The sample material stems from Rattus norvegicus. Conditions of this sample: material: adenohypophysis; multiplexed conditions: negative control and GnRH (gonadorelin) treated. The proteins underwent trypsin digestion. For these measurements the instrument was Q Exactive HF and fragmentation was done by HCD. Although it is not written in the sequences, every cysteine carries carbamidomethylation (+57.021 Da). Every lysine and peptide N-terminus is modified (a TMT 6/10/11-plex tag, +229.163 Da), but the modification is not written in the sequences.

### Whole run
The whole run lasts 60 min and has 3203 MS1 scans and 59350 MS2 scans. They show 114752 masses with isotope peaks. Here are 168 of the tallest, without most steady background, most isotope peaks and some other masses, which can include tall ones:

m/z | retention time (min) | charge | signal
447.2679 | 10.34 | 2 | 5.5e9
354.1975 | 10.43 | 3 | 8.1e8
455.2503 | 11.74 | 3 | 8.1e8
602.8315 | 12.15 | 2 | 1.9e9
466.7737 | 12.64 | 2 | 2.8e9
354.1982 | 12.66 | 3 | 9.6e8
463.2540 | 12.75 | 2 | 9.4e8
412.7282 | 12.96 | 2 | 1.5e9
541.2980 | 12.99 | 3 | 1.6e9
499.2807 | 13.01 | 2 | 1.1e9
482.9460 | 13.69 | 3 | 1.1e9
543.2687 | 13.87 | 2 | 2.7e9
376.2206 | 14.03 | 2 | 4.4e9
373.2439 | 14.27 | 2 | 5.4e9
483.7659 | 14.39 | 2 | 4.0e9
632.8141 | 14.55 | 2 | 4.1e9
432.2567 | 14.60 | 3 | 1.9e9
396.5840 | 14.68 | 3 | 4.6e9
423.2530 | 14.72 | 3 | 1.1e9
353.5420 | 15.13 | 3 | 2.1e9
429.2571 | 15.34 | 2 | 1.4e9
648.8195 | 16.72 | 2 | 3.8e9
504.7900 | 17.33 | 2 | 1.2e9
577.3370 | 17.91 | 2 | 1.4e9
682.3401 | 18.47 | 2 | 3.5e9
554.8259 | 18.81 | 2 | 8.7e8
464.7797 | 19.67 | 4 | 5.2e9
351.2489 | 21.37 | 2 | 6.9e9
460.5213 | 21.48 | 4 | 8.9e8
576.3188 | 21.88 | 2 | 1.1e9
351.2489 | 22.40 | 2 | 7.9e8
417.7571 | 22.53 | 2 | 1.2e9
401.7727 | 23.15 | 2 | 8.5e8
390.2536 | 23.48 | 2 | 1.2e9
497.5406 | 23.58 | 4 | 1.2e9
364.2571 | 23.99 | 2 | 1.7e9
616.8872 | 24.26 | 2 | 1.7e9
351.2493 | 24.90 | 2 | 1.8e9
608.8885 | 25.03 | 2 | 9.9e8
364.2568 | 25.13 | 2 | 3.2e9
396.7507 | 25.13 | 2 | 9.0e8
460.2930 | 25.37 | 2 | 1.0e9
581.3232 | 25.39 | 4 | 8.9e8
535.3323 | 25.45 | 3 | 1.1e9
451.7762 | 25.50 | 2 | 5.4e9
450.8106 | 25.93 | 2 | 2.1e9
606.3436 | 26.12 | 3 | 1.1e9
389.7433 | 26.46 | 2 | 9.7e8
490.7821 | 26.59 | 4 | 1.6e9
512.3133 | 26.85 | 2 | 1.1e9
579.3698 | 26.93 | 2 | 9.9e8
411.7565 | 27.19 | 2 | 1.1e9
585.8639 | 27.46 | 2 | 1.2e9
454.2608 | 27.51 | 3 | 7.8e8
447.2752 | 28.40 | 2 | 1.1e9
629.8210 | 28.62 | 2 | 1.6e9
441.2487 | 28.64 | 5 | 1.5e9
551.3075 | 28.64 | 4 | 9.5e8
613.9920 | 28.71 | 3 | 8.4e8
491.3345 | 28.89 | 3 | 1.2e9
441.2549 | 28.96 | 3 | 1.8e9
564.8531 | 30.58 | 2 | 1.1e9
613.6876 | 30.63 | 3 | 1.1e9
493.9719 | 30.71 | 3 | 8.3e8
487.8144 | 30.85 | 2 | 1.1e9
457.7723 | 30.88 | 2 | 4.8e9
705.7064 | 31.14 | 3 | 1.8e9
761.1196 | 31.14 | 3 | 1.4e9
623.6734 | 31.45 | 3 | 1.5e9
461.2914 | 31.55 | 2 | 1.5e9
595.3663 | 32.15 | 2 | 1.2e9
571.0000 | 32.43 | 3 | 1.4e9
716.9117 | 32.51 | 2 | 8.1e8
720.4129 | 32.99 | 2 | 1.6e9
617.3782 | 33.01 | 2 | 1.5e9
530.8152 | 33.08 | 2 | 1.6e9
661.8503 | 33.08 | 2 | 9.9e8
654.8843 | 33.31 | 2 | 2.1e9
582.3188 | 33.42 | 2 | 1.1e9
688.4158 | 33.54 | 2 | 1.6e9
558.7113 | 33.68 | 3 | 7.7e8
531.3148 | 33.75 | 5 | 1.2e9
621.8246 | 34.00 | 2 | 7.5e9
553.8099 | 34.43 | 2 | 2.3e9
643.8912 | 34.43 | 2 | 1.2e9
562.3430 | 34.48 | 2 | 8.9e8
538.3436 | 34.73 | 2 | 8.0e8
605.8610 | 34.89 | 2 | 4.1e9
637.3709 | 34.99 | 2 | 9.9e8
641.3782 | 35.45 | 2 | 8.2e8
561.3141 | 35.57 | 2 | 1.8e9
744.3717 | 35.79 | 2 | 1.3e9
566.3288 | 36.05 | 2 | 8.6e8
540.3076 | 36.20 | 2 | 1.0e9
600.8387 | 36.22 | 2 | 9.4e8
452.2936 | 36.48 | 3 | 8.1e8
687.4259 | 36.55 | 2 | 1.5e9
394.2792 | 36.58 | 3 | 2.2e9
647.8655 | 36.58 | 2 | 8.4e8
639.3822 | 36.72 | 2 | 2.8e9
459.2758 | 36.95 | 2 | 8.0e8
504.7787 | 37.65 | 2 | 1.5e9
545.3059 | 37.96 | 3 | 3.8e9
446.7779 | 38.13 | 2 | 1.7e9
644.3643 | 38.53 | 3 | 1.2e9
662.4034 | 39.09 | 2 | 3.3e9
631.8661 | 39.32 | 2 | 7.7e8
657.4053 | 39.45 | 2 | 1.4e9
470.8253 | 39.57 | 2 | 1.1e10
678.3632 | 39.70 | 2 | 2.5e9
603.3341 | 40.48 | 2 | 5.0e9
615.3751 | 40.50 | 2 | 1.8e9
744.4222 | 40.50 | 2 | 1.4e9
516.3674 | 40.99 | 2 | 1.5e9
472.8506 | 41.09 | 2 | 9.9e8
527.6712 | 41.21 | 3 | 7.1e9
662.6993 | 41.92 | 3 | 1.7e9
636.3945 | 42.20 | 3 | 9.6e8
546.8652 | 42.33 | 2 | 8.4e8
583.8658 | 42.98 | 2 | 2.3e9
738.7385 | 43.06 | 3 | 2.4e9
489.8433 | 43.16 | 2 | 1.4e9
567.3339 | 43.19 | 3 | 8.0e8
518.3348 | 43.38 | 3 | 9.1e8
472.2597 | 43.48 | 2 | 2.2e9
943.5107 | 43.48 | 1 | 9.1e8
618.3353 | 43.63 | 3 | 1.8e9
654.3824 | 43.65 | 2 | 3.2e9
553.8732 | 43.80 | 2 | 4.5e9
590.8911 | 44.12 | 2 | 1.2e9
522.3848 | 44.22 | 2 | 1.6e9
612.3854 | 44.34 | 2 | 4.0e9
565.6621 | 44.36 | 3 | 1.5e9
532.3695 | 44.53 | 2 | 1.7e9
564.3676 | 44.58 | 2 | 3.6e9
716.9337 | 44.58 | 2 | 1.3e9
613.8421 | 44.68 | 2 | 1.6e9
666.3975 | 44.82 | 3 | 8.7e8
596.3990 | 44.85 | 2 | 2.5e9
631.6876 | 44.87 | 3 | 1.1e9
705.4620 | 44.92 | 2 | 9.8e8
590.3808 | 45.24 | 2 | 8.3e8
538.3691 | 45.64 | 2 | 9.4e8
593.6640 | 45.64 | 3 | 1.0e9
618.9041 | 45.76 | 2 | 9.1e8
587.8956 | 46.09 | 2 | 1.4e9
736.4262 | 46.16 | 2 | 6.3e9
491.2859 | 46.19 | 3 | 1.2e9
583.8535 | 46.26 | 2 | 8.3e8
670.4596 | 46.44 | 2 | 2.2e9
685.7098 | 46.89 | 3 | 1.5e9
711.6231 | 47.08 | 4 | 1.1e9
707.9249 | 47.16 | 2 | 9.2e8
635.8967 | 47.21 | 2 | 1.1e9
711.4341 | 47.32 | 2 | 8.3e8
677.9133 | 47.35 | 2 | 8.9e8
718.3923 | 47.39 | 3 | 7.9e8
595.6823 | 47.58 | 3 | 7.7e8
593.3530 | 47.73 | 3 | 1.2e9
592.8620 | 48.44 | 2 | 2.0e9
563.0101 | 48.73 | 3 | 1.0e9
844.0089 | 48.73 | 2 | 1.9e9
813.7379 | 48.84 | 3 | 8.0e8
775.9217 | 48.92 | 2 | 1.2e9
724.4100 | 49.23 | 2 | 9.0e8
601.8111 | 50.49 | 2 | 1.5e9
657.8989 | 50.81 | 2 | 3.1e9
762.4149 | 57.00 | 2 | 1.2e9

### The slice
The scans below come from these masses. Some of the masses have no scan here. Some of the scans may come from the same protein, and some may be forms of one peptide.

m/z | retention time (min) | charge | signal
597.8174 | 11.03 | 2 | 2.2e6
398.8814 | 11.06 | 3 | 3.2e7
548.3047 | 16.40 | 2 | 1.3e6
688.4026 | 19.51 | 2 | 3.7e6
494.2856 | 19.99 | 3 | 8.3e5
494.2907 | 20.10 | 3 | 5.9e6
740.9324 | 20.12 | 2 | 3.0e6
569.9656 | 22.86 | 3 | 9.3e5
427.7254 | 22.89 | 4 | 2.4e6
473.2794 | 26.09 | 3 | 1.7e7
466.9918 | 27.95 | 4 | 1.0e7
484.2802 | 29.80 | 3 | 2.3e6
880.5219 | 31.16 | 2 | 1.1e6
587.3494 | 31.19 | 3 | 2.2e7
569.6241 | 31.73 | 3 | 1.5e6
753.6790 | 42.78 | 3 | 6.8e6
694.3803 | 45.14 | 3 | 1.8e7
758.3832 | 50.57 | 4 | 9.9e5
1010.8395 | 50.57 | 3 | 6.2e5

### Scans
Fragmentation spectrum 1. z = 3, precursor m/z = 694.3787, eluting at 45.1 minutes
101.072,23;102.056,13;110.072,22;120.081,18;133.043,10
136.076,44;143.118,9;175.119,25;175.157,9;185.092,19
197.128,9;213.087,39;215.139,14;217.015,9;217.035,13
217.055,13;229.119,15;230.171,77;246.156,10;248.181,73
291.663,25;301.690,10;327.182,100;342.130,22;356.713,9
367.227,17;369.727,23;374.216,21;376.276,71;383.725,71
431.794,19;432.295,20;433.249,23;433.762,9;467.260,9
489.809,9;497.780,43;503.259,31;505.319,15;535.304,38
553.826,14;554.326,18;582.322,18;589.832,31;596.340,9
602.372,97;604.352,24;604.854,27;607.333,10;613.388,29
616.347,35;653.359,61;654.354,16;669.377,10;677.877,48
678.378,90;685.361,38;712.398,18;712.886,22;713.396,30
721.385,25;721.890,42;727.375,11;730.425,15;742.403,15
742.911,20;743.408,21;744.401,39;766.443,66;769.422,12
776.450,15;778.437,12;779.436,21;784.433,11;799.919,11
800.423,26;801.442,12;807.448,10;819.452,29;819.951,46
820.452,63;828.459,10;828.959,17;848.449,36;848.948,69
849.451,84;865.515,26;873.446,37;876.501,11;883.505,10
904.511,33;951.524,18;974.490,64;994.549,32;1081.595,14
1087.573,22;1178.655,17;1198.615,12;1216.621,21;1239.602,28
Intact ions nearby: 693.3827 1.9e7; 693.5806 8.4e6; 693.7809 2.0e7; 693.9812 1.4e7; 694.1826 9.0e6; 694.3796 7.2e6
Top candidate: HSQALVELTEQLEQAR
Assignment confidence: high
Protein: Myosin heavy chain 14 (Myh14, A0A8I6A9A3)
Peaks accounted for:
101.07 imm Q
102.06 imm E
110.07 imm H
175.12 y1
230.17 intact tag
246.16 y2
291.66 b3++
327.18 b4++
367.23 b1
374.22 y3
383.73 b5++
497.78 b7++
503.26 y4
554.33 b8++
582.32 b3
596.34 b9-NH3++
604.85 b9++
616.35 y5
653.36 b4
669.38 b10++
727.38 y6-NH3
744.40 y6
766.44 b5
848.95 y15-H2O++
849.45 y15-NH3++
865.52 b6
873.45 y7
974.49 y8
994.55 b7
1087.57 y9
1198.62 y10-H2O
1216.62 y10
Probable second peptide in the scan: VGINYQPPTVVPGGDLAR [z=3] - b4 613.39, y7 685.36, b5 776.45, y8 784.43, y9 883.51, b6 904.51, y12 1178.66

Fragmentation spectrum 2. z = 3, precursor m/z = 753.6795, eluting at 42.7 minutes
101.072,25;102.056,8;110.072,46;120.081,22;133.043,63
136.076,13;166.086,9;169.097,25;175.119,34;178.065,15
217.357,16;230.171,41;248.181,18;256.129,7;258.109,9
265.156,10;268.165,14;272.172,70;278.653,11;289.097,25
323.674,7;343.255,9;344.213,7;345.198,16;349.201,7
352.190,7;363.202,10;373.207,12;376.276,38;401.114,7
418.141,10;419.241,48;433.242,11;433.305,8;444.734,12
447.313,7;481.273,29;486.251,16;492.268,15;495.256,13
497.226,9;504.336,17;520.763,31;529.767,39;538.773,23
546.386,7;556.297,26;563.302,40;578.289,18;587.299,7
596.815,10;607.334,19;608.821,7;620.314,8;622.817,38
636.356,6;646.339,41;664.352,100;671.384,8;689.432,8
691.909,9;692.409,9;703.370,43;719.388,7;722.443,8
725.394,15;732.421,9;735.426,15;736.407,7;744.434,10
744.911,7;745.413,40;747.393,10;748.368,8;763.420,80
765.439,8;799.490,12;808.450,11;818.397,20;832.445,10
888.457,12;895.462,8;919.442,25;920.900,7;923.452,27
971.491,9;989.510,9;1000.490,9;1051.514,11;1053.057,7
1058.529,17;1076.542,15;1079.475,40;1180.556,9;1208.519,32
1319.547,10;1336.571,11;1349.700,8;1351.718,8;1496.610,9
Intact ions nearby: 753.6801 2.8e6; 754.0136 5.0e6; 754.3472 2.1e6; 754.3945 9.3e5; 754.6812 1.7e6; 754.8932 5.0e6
Top candidate: DFATVCQECTDFHFPR
Assignment confidence: high
Protein: FERRY endosomal RAB5 effector complex subunit 3 (Ferry3, D4A770)
Peaks accounted for:
101.07 imm Q
102.06 imm E
110.07 imm H
120.08 imm F
133.04 imm C(cam)
175.12 y1
230.17 intact tag
258.11 int. QE
272.17 y2
278.65 y4++
289.10 int. CQ
345.20 b1
352.19 y5++
418.14 int. CQE
419.24 y3
492.27 b2
556.30 y4
563.30 b3
636.36 a4
646.34 b4-H2O
664.35 b4
703.37 y5
735.43 a5
745.41 b5-H2O
763.42 b5
818.40 y6
895.46 a6
919.44 y7
920.90 b13++
923.45 b6
1051.51 b7
1079.48 y8
1180.56 b8
1208.52 y9
1319.55 y10-NH3
1336.57 y10
1496.61 y11

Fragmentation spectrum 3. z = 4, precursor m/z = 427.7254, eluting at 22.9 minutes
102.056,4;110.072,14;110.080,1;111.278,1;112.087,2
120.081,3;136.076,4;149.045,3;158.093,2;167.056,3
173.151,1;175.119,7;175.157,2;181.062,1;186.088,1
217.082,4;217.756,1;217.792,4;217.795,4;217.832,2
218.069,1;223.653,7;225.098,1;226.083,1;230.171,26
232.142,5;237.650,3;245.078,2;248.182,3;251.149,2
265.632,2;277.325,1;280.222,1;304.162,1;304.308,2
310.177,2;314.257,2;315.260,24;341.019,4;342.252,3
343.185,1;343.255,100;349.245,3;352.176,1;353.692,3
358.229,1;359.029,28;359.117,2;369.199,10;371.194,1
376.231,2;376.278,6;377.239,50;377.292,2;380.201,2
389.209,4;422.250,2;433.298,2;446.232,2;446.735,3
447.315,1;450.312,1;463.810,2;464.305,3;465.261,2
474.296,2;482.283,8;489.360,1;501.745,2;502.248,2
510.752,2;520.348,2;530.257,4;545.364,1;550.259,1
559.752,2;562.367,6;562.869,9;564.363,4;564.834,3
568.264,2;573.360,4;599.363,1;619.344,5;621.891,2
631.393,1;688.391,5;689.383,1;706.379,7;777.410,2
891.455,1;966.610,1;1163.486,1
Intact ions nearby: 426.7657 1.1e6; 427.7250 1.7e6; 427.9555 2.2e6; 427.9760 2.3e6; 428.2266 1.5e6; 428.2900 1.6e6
Top candidate: FPVDENASHLHGR
Assignment confidence: high
Protein: FERRY endosomal RAB5 effector complex subunit 3 (Ferry3, D4A770)
Peaks accounted for:
102.06 imm E
110.07 imm H
112.09 imm R-NH3
120.08 imm F
158.09 y1-NH3
175.12 y1
230.17 intact tag
232.14 y2
310.18 y5++
349.25 a1
352.18 y3-NH3
353.69 y6++
359.12 int. DEN
369.20 y3
377.24 b1
380.20 y7-H2O++
389.21 y7++
446.23 y8++
446.74 y8++ 13C
465.26 y4-NH3
474.30 b2
482.28 y4
501.75 y9-H2O++
502.25 y9-NH3++
510.75 y9++
545.36 a3
559.75 y10-NH3++
568.26 y10++
573.36 b3
619.34 y5
688.39 b4
706.38 y6
777.41 y7
891.46 y8

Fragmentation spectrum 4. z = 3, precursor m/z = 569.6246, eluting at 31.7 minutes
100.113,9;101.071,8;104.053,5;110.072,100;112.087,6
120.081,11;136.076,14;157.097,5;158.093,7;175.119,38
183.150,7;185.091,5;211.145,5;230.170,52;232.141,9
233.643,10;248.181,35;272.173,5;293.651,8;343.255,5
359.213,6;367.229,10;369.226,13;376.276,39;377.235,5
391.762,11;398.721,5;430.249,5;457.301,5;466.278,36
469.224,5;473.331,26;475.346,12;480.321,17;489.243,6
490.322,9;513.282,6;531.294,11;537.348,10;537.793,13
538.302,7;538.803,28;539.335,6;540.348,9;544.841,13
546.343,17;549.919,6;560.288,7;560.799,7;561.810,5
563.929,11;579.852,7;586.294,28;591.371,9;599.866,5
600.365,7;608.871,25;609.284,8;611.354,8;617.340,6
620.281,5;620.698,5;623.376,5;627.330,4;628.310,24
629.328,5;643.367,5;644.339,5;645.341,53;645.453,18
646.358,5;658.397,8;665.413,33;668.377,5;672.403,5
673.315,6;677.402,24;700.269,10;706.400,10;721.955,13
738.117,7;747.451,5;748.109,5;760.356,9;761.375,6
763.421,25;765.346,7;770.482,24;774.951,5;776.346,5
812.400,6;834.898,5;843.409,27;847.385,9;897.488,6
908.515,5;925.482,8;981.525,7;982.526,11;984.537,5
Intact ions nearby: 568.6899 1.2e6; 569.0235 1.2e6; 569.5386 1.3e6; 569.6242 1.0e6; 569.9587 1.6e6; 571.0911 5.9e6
Top candidate: FLTN(deam)GPSSSPGQER
Assignment confidence: high
Protein: Myosin heavy chain 14 (Myh14, A0A8I6A9A3)
Peaks accounted for:
101.07 imm Q
112.09 imm R-NH3
120.08 imm F
158.09 y1-NH3
175.12 y1
230.17 intact tag
293.65 y5++
377.24 b1
489.24 y4
490.32 b2
586.29 y5
591.37 b3
609.28 y12++
673.32 y6
706.40 b4
760.36 y7
763.42 b5
847.39 y8

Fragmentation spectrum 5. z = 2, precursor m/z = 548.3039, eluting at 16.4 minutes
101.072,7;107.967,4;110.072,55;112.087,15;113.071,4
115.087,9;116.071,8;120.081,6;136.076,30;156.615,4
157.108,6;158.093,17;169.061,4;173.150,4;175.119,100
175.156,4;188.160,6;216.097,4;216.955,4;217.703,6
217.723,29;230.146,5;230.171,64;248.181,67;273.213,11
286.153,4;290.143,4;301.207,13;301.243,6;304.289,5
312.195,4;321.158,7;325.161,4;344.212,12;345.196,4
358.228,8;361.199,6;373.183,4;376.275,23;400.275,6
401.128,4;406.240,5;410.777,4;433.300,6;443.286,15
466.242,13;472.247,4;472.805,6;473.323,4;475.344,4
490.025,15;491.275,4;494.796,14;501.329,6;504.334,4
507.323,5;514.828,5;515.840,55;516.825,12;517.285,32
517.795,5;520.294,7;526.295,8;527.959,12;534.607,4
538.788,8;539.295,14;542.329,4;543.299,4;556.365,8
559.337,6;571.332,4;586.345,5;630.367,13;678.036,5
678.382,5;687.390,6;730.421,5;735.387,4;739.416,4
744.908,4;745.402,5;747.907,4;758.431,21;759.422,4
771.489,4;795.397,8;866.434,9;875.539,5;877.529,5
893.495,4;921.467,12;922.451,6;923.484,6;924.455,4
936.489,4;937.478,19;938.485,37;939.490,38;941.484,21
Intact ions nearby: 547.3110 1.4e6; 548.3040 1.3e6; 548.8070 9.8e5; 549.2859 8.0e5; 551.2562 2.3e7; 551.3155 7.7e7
Top candidate: AVTEGAYR
Assignment confidence: high
Protein: Myosin heavy chain 14 (Myh14, A0A8I6A9A3)
Peaks accounted for:
112.09 imm R-NH3
136.08 imm Y
157.11 y1-H2O
158.09 y1-NH3
175.12 y1
230.17 intact tag
273.21 a1
301.21 b1
321.16 y2-NH3
400.28 b2
466.24 y4
473.32 a3
501.33 b3
539.30 p-H2O++
630.37 b4
687.39 b5
758.43 b6
795.40 y7

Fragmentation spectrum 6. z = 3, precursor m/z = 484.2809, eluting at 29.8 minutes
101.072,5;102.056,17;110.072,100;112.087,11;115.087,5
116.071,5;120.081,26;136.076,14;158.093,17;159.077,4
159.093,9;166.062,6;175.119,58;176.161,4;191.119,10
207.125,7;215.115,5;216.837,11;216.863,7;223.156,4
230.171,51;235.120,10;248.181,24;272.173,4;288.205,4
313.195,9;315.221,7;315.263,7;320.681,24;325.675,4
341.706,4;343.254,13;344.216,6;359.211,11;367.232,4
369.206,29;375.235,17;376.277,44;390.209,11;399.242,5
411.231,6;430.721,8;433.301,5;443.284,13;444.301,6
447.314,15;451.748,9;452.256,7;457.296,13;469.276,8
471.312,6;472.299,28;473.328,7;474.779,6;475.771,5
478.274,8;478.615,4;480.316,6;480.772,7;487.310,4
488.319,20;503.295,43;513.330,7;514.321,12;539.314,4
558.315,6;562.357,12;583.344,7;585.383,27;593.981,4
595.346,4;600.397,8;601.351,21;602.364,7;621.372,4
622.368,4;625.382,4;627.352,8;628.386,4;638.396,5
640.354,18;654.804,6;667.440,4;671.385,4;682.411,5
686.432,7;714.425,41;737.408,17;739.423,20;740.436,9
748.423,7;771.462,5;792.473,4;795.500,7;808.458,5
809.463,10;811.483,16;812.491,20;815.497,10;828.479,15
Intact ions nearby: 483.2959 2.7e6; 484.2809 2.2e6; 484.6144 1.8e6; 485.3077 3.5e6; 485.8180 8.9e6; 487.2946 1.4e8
Top candidate: EILEPHLNTR
Assignment confidence: high
Protein: Serine/threonine-protein kinase ATR (Atr, D3Z822)
Peaks accounted for:
102.06 imm E
110.07 imm H
112.09 imm R-NH3
158.09 y1-NH3
175.12 y1
230.17 intact tag
320.68 y5++
359.21 b1
369.21 y6++
390.21 y3
444.30 a2
472.30 b2
478.27 p-H2O+++
503.30 y4
585.38 b3
640.35 y5
686.43 a4
714.43 b4
737.41 y6
811.48 b5

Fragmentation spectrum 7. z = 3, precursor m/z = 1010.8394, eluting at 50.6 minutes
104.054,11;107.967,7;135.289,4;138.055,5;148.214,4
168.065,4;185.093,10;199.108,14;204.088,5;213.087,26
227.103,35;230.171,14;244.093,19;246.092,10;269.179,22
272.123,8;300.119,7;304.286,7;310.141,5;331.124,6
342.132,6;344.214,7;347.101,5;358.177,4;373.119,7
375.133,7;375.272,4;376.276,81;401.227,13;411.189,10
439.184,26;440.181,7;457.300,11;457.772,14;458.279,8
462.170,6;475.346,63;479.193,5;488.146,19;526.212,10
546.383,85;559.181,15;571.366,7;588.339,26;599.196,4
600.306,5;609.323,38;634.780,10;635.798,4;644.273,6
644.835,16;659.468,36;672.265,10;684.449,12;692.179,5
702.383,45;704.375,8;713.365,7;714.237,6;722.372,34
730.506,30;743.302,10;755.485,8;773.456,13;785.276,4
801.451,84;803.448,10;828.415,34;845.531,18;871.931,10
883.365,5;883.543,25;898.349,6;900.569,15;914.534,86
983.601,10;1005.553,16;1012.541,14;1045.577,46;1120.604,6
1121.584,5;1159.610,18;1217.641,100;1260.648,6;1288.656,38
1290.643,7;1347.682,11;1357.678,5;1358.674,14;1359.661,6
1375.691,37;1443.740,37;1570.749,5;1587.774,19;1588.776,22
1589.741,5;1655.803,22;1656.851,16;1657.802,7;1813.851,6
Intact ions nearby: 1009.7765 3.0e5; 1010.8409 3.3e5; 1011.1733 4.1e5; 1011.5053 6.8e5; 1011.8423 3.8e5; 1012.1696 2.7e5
Top candidate: NLMNVLMNESPDPEPDCDALAVK
Assignment confidence: high
Protein: Trafficking protein particle complex subunit 11 (Trappc11, D3ZHI8)
Peaks accounted for:
104.05 imm M
185.09 int. SP
199.11 int. PE-CO
213.09 int. PD
227.10 int. PE
230.17 intact tag
244.09 int. NE
246.09 int. MN
300.12 int. SPD
310.14 int. PDP
331.12 int. NES
342.13 int. DPE
344.21 b1
347.10 int. CDA
373.12 int. PDC
375.13 int. MNE
376.28 y1
439.18 int. PDPE
457.30 b2
462.17 int. MNES
475.35 y2
488.15 int. PDCD
546.38 y3
559.18 int. PDCDA
588.34 b3
609.32 y9++
659.47 y4
672.27 int. PDCDAL
702.38 b4
713.37 y11-H2O++
714.24 int. PEPDCD
722.37 y11++
730.51 y5
773.46 a5
801.45 b5
828.42 y13++
845.53 y6
871.93 y14++
914.53 b6
1005.55 y7
1045.58 b7
1159.61 b8
1217.64 y9
1288.66 b9
1357.68 b10-H2O
1358.67 b10-NH3
1375.69 b10
1443.74 y11
1570.75 b12-NH3
1587.77 b12
1588.78 b12 13C
1655.80 y13
1813.85 b14

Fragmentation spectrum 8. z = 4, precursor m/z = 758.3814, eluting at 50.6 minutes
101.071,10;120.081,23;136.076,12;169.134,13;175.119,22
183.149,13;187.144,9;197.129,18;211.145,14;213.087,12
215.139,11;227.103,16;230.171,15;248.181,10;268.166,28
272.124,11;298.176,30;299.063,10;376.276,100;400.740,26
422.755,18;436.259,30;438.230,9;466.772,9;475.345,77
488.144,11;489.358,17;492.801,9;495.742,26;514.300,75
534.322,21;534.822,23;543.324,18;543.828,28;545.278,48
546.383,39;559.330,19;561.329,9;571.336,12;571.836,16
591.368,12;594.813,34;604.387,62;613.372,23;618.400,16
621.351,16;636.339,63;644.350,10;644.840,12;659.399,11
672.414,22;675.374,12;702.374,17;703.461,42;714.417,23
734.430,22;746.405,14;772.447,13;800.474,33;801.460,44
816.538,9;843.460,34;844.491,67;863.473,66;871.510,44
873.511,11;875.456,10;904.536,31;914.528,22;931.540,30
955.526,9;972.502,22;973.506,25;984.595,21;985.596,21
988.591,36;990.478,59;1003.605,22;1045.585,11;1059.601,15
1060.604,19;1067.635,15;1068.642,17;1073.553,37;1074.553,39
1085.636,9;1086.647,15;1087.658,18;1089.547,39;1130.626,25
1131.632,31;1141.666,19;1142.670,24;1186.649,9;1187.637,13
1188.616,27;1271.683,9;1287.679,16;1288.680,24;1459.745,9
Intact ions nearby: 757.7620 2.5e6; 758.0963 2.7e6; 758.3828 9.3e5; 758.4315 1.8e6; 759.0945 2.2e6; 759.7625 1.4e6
The same neutral mass as scan 7, in a different charge state and at about the same time. The peaks in common include that scan's b4, b5, b6, b7, b9, y1, y2 and y3.
Top candidate: NLMNVLMNESPDPEPDCDALAVK
Assignment confidence: fairly high
Protein: Trafficking protein particle complex subunit 11 (Trappc11, D3ZHI8)
Peaks accounted for:
230.17 intact tag
376.28 y1
475.35 y2
546.38 y3
702.37 b4
801.46 b5
914.53 b6
1045.59 b7
1288.68 b9
Probable second peptide in the scan: MSINAEDVVVGDLVEVK [z=3] - b3 561.33, y3 604.39, b4 675.37, y4 703.46, b5 746.41, y5 816.54, b6 875.46, y7 988.59, b7 990.48, y8 1087.66, b8 1089.55, b9 1188.62, b10 1287.68

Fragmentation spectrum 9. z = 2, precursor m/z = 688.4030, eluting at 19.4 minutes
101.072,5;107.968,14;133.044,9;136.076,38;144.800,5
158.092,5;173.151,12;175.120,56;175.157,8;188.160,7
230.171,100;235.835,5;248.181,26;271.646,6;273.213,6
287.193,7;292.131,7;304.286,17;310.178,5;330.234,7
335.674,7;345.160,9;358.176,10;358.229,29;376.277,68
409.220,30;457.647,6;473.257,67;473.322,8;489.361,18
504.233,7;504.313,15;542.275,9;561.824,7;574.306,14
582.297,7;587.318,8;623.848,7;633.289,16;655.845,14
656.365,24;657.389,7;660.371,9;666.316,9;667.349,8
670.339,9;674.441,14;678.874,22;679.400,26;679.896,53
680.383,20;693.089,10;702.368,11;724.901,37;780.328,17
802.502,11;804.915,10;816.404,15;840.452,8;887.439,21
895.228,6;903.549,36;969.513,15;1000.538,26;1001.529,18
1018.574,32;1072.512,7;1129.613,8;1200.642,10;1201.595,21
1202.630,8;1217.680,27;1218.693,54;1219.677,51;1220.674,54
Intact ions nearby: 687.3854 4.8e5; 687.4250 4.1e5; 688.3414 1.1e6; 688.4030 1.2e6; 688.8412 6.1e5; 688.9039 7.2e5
Top candidate: QDTQNALK
Assignment confidence: high
Protein: Trafficking protein particle complex subunit 11 (Trappc11, D3ZHI8)
Peaks accounted for:
101.07 imm Q
230.17 intact tag
330.23 a1
358.23 b1
376.28 y1
473.26 b2
489.36 y2
574.31 b3
674.44 y4
679.40 p-H2O++
679.90 p-NH3++
702.37 b4
802.50 y5
816.40 b5
887.44 b6
903.55 y6
1000.54 b7
1018.57 y7

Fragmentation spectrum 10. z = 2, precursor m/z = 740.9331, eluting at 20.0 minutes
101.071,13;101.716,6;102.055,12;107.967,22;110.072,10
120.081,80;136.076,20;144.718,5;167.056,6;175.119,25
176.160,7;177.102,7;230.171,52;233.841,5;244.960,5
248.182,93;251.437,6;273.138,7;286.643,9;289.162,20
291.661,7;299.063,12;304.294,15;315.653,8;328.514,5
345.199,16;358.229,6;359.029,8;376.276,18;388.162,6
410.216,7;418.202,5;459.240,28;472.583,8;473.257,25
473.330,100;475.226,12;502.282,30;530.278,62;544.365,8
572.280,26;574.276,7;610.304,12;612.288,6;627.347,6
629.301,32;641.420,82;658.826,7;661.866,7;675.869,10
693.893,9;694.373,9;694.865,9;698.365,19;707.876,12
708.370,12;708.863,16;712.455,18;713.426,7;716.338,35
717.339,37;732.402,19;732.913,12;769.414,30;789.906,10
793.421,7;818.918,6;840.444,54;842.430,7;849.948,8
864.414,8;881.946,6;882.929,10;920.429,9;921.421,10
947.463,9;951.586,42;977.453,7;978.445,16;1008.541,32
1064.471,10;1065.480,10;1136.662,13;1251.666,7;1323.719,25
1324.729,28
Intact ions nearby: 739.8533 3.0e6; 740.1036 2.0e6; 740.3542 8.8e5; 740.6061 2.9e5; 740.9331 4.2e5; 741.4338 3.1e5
Top candidate: DNAPAAAPAPK
Assignment confidence: high
Protein: FAD-linked sulfhydryl oxidase ALR (Gfer, Q63042)
Peaks accounted for:
230.17 intact tag
345.20 b1
376.28 y1
459.24 b2
473.33 y2
502.28 a3
530.28 b3
544.37 y3
610.30 b4-NH3
641.42 y4
698.37 b5
712.46 y5
769.41 b6
840.44 b7
951.59 y8
1008.54 b9
1136.66 y10

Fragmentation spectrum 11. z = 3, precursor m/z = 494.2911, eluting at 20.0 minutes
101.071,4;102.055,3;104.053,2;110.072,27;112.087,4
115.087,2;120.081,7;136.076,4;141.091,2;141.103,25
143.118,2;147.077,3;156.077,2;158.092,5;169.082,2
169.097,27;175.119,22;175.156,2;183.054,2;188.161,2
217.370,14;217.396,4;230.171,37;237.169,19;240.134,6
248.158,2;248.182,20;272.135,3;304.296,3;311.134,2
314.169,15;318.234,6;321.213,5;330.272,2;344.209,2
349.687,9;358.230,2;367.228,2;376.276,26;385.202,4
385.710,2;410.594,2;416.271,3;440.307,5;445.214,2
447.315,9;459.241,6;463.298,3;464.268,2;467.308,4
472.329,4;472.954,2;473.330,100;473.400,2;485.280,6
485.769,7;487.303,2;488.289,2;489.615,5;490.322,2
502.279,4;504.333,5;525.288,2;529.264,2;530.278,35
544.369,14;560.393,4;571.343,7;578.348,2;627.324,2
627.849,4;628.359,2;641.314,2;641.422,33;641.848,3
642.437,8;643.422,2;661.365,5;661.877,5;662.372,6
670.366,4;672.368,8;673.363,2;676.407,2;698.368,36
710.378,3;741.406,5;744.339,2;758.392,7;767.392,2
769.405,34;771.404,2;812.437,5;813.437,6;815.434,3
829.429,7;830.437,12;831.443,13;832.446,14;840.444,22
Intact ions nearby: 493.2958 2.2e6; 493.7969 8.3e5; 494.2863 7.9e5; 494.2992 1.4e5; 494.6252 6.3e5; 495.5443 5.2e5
Same neutral mass as scan 10, in a different charge state and at about the same time. Shared peaks include that scan's b3, b5, b6, b7, y1, y2, y3 and y4.
Top candidate: DNAPAAAPAPK
Assignment confidence: high
Protein: FAD-linked sulfhydryl oxidase ALR (Gfer, Q63042)
Peaks accounted for:
141.10 int. AP-CO
169.10 int. AP
230.17 intact tag
237.17 y2++
240.13 int. APA
321.21 y4++
376.28 y1
459.24 b2
473.33 y2
488.29 p-H2O+++
502.28 a3
530.28 b3
544.37 y3
641.42 y4
698.37 b5
741.41 a6
769.41 b6
840.44 b7

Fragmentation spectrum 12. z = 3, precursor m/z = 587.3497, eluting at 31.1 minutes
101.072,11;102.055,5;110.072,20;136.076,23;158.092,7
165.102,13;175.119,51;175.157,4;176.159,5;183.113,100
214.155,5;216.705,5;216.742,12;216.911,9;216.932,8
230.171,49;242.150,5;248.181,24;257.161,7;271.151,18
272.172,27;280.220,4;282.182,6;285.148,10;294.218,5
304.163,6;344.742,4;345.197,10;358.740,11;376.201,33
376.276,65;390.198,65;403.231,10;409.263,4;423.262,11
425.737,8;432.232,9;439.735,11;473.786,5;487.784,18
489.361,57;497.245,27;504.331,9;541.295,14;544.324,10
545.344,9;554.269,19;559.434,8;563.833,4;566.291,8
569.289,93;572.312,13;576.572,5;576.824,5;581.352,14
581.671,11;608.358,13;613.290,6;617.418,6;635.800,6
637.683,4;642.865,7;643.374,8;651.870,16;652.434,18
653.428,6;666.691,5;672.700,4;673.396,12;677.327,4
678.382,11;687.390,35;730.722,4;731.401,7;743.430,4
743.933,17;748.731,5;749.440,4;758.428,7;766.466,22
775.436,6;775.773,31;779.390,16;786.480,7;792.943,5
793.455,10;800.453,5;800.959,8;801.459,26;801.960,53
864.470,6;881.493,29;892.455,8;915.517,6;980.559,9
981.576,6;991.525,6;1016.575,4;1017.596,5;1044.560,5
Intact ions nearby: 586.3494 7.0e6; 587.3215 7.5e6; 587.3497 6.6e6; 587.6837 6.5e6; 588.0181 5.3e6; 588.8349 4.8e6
Top candidate: KEEELQSALVR
Assignment confidence: high
Protein: Myosin heavy chain 14 (Myh14, A0A8I6A9A3)
Peaks accounted for:
101.07 imm Q
102.06 imm E
158.09 y1-NH3
175.12 y1
230.17 intact tag
257.16 y2-NH3
294.22 b1++
358.74 b2++
423.26 b3++
487.78 b4++
544.32 b5++
545.34 y5
559.43 a1
581.35 p-H2O+++
581.67 p-NH3+++
608.36 b6++
642.87 b7-H2O++
651.87 b7++
673.40 y6
678.38 b8-H2O++
687.39 b8++
743.93 b9++
786.48 y7
793.46 b10++
915.52 y8
1044.56 y9

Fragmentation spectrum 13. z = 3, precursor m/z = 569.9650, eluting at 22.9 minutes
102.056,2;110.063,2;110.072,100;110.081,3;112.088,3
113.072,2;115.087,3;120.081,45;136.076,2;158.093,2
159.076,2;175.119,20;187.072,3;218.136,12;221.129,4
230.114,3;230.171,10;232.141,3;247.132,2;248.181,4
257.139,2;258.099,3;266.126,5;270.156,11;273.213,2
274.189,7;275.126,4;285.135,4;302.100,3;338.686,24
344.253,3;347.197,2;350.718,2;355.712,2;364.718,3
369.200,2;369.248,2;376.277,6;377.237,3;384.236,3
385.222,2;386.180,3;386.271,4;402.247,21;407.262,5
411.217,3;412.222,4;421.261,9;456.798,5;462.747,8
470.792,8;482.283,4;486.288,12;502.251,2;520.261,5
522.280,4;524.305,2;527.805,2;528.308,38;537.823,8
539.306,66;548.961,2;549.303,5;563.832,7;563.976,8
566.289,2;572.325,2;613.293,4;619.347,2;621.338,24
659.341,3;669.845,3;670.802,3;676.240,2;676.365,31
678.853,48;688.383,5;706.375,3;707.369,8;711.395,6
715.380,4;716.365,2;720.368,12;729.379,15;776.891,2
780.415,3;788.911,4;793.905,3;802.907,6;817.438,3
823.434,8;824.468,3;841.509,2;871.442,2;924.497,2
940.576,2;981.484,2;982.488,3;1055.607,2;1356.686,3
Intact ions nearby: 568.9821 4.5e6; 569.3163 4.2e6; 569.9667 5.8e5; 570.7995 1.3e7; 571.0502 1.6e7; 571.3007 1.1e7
Same neutral mass as scan 3, at another charge and at about the same time. Recurring here: scan 3's b1, b4, y1, y2, y3, y4, y5 and y6.
Top candidate: FPVDENASHLHGR
Assignment confidence: high
Protein: FERRY endosomal RAB5 effector complex subunit 3 (Ferry3, D4A770)
Peaks accounted for:
102.06 imm E
110.07 imm H
112.09 imm R-NH3
120.08 imm F
158.09 y1-NH3
175.12 y1
230.17 intact tag
232.14 y2
369.20 y3
377.24 b1
482.28 y4
619.35 y5
688.38 b4
706.38 y6
817.44 b5
Probable second peptide in the scan: RPGTSLVDADDTFHHQVR [z=4] - y2 274.19, y3 402.25, y4 539.31, y5 676.37, y6 823.43, b6 841.51, b7 940.58, b8 1055.61

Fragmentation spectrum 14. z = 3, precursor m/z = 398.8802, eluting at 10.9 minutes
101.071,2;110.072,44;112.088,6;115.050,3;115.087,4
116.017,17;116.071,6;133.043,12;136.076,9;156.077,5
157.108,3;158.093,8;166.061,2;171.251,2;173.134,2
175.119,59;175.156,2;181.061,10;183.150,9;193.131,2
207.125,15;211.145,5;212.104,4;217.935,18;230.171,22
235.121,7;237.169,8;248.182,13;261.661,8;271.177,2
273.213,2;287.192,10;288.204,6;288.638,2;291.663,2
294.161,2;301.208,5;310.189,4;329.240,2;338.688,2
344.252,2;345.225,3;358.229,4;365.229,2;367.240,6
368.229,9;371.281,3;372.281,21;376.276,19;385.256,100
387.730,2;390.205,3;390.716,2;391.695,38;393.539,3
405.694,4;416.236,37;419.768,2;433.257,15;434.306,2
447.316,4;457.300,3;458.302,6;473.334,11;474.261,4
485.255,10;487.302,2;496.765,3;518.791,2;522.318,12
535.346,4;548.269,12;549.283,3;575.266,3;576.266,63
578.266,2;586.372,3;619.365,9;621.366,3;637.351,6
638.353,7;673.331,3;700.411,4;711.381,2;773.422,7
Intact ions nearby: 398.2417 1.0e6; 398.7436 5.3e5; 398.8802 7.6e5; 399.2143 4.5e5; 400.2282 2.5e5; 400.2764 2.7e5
Top candidate: ADCPHPIR
Assignment confidence: high
Protein: Trafficking protein particle complex subunit 11 (Trappc11, D3ZHI8)
Peaks accounted for:
110.07 imm H
112.09 imm R-NH3
133.04 imm C(cam)
157.11 y1-H2O
158.09 y1-NH3
175.12 y1
183.15 int. PI-CO
193.13 y3++
207.13 int. PH-CO
211.15 int. PI
230.17 intact tag
235.12 int. PH
261.66 y4++
271.18 y2-NH3
273.21 a1
288.20 y2
301.21 b1
310.19 y5++
368.23 y3-NH3
385.26 y3
390.21 y6++
405.69 b5++
416.24 b2
522.32 y4
548.27 a3
576.27 b3
619.37 y5

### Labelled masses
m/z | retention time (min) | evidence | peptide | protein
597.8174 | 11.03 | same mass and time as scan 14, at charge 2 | ADCPHPIR | Trappc11
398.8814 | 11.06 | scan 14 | ADCPHPIR | Trappc11
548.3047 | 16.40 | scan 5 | AVTEGAYR | Myh14
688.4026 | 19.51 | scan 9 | QDTQNALK | Trappc11
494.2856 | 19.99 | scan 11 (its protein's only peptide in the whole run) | DNAPAAAPAPK | Gfer (rests on one peptide)
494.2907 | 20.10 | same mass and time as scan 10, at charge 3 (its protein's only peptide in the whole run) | DNAPAAAPAPK | Gfer (rests on one peptide)
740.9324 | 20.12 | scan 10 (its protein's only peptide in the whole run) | DNAPAAAPAPK | Gfer (rests on one peptide)
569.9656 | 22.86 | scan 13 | FPVDENASHLHGR | Ferry3
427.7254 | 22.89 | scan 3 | FPVDENASHLHGR | Ferry3
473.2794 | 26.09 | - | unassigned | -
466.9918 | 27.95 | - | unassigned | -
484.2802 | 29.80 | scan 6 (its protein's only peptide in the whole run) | EILEPHLNTR | Atr (rests on one peptide)
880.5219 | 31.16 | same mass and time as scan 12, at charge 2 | KEEELQSALVR | Myh14
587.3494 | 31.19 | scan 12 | KEEELQSALVR | Myh14
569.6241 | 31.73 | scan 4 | FLTN(deam)GPSSSPGQER | Myh14
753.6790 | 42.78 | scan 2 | DFATVCQECTDFHFPR | Ferry3
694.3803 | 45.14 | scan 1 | HSQALVELTEQLEQAR | Myh14
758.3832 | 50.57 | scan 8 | NLMNVLMNESPDPEPDCDALAVK | Trappc11
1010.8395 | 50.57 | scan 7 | NLMNVLMNESPDPEPDCDALAVK | Trappc11

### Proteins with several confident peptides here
- Scans 1, 4, 5 and 12: 4 peptides of Myosin heavy chain 14 (Myh14, A0A8I6A9A3). These scans cover residues 172-179, 333-346, 1150-1160 and 1263-1278 of its 2041 residues.
- Scans 2, 3 and 13: 2 peptides of FERRY endosomal RAB5 effector complex subunit 3 (Ferry3, D4A770). These scans cover residues 34-46 and 345-360 of its 552 residues.
- Scans 7, 8, 9 and 14: 3 peptides of Trafficking protein particle complex subunit 11 (Trappc11, D3ZHI8). These scans cover residues 238-245, 537-559 and 613-620 of its 1193 residues.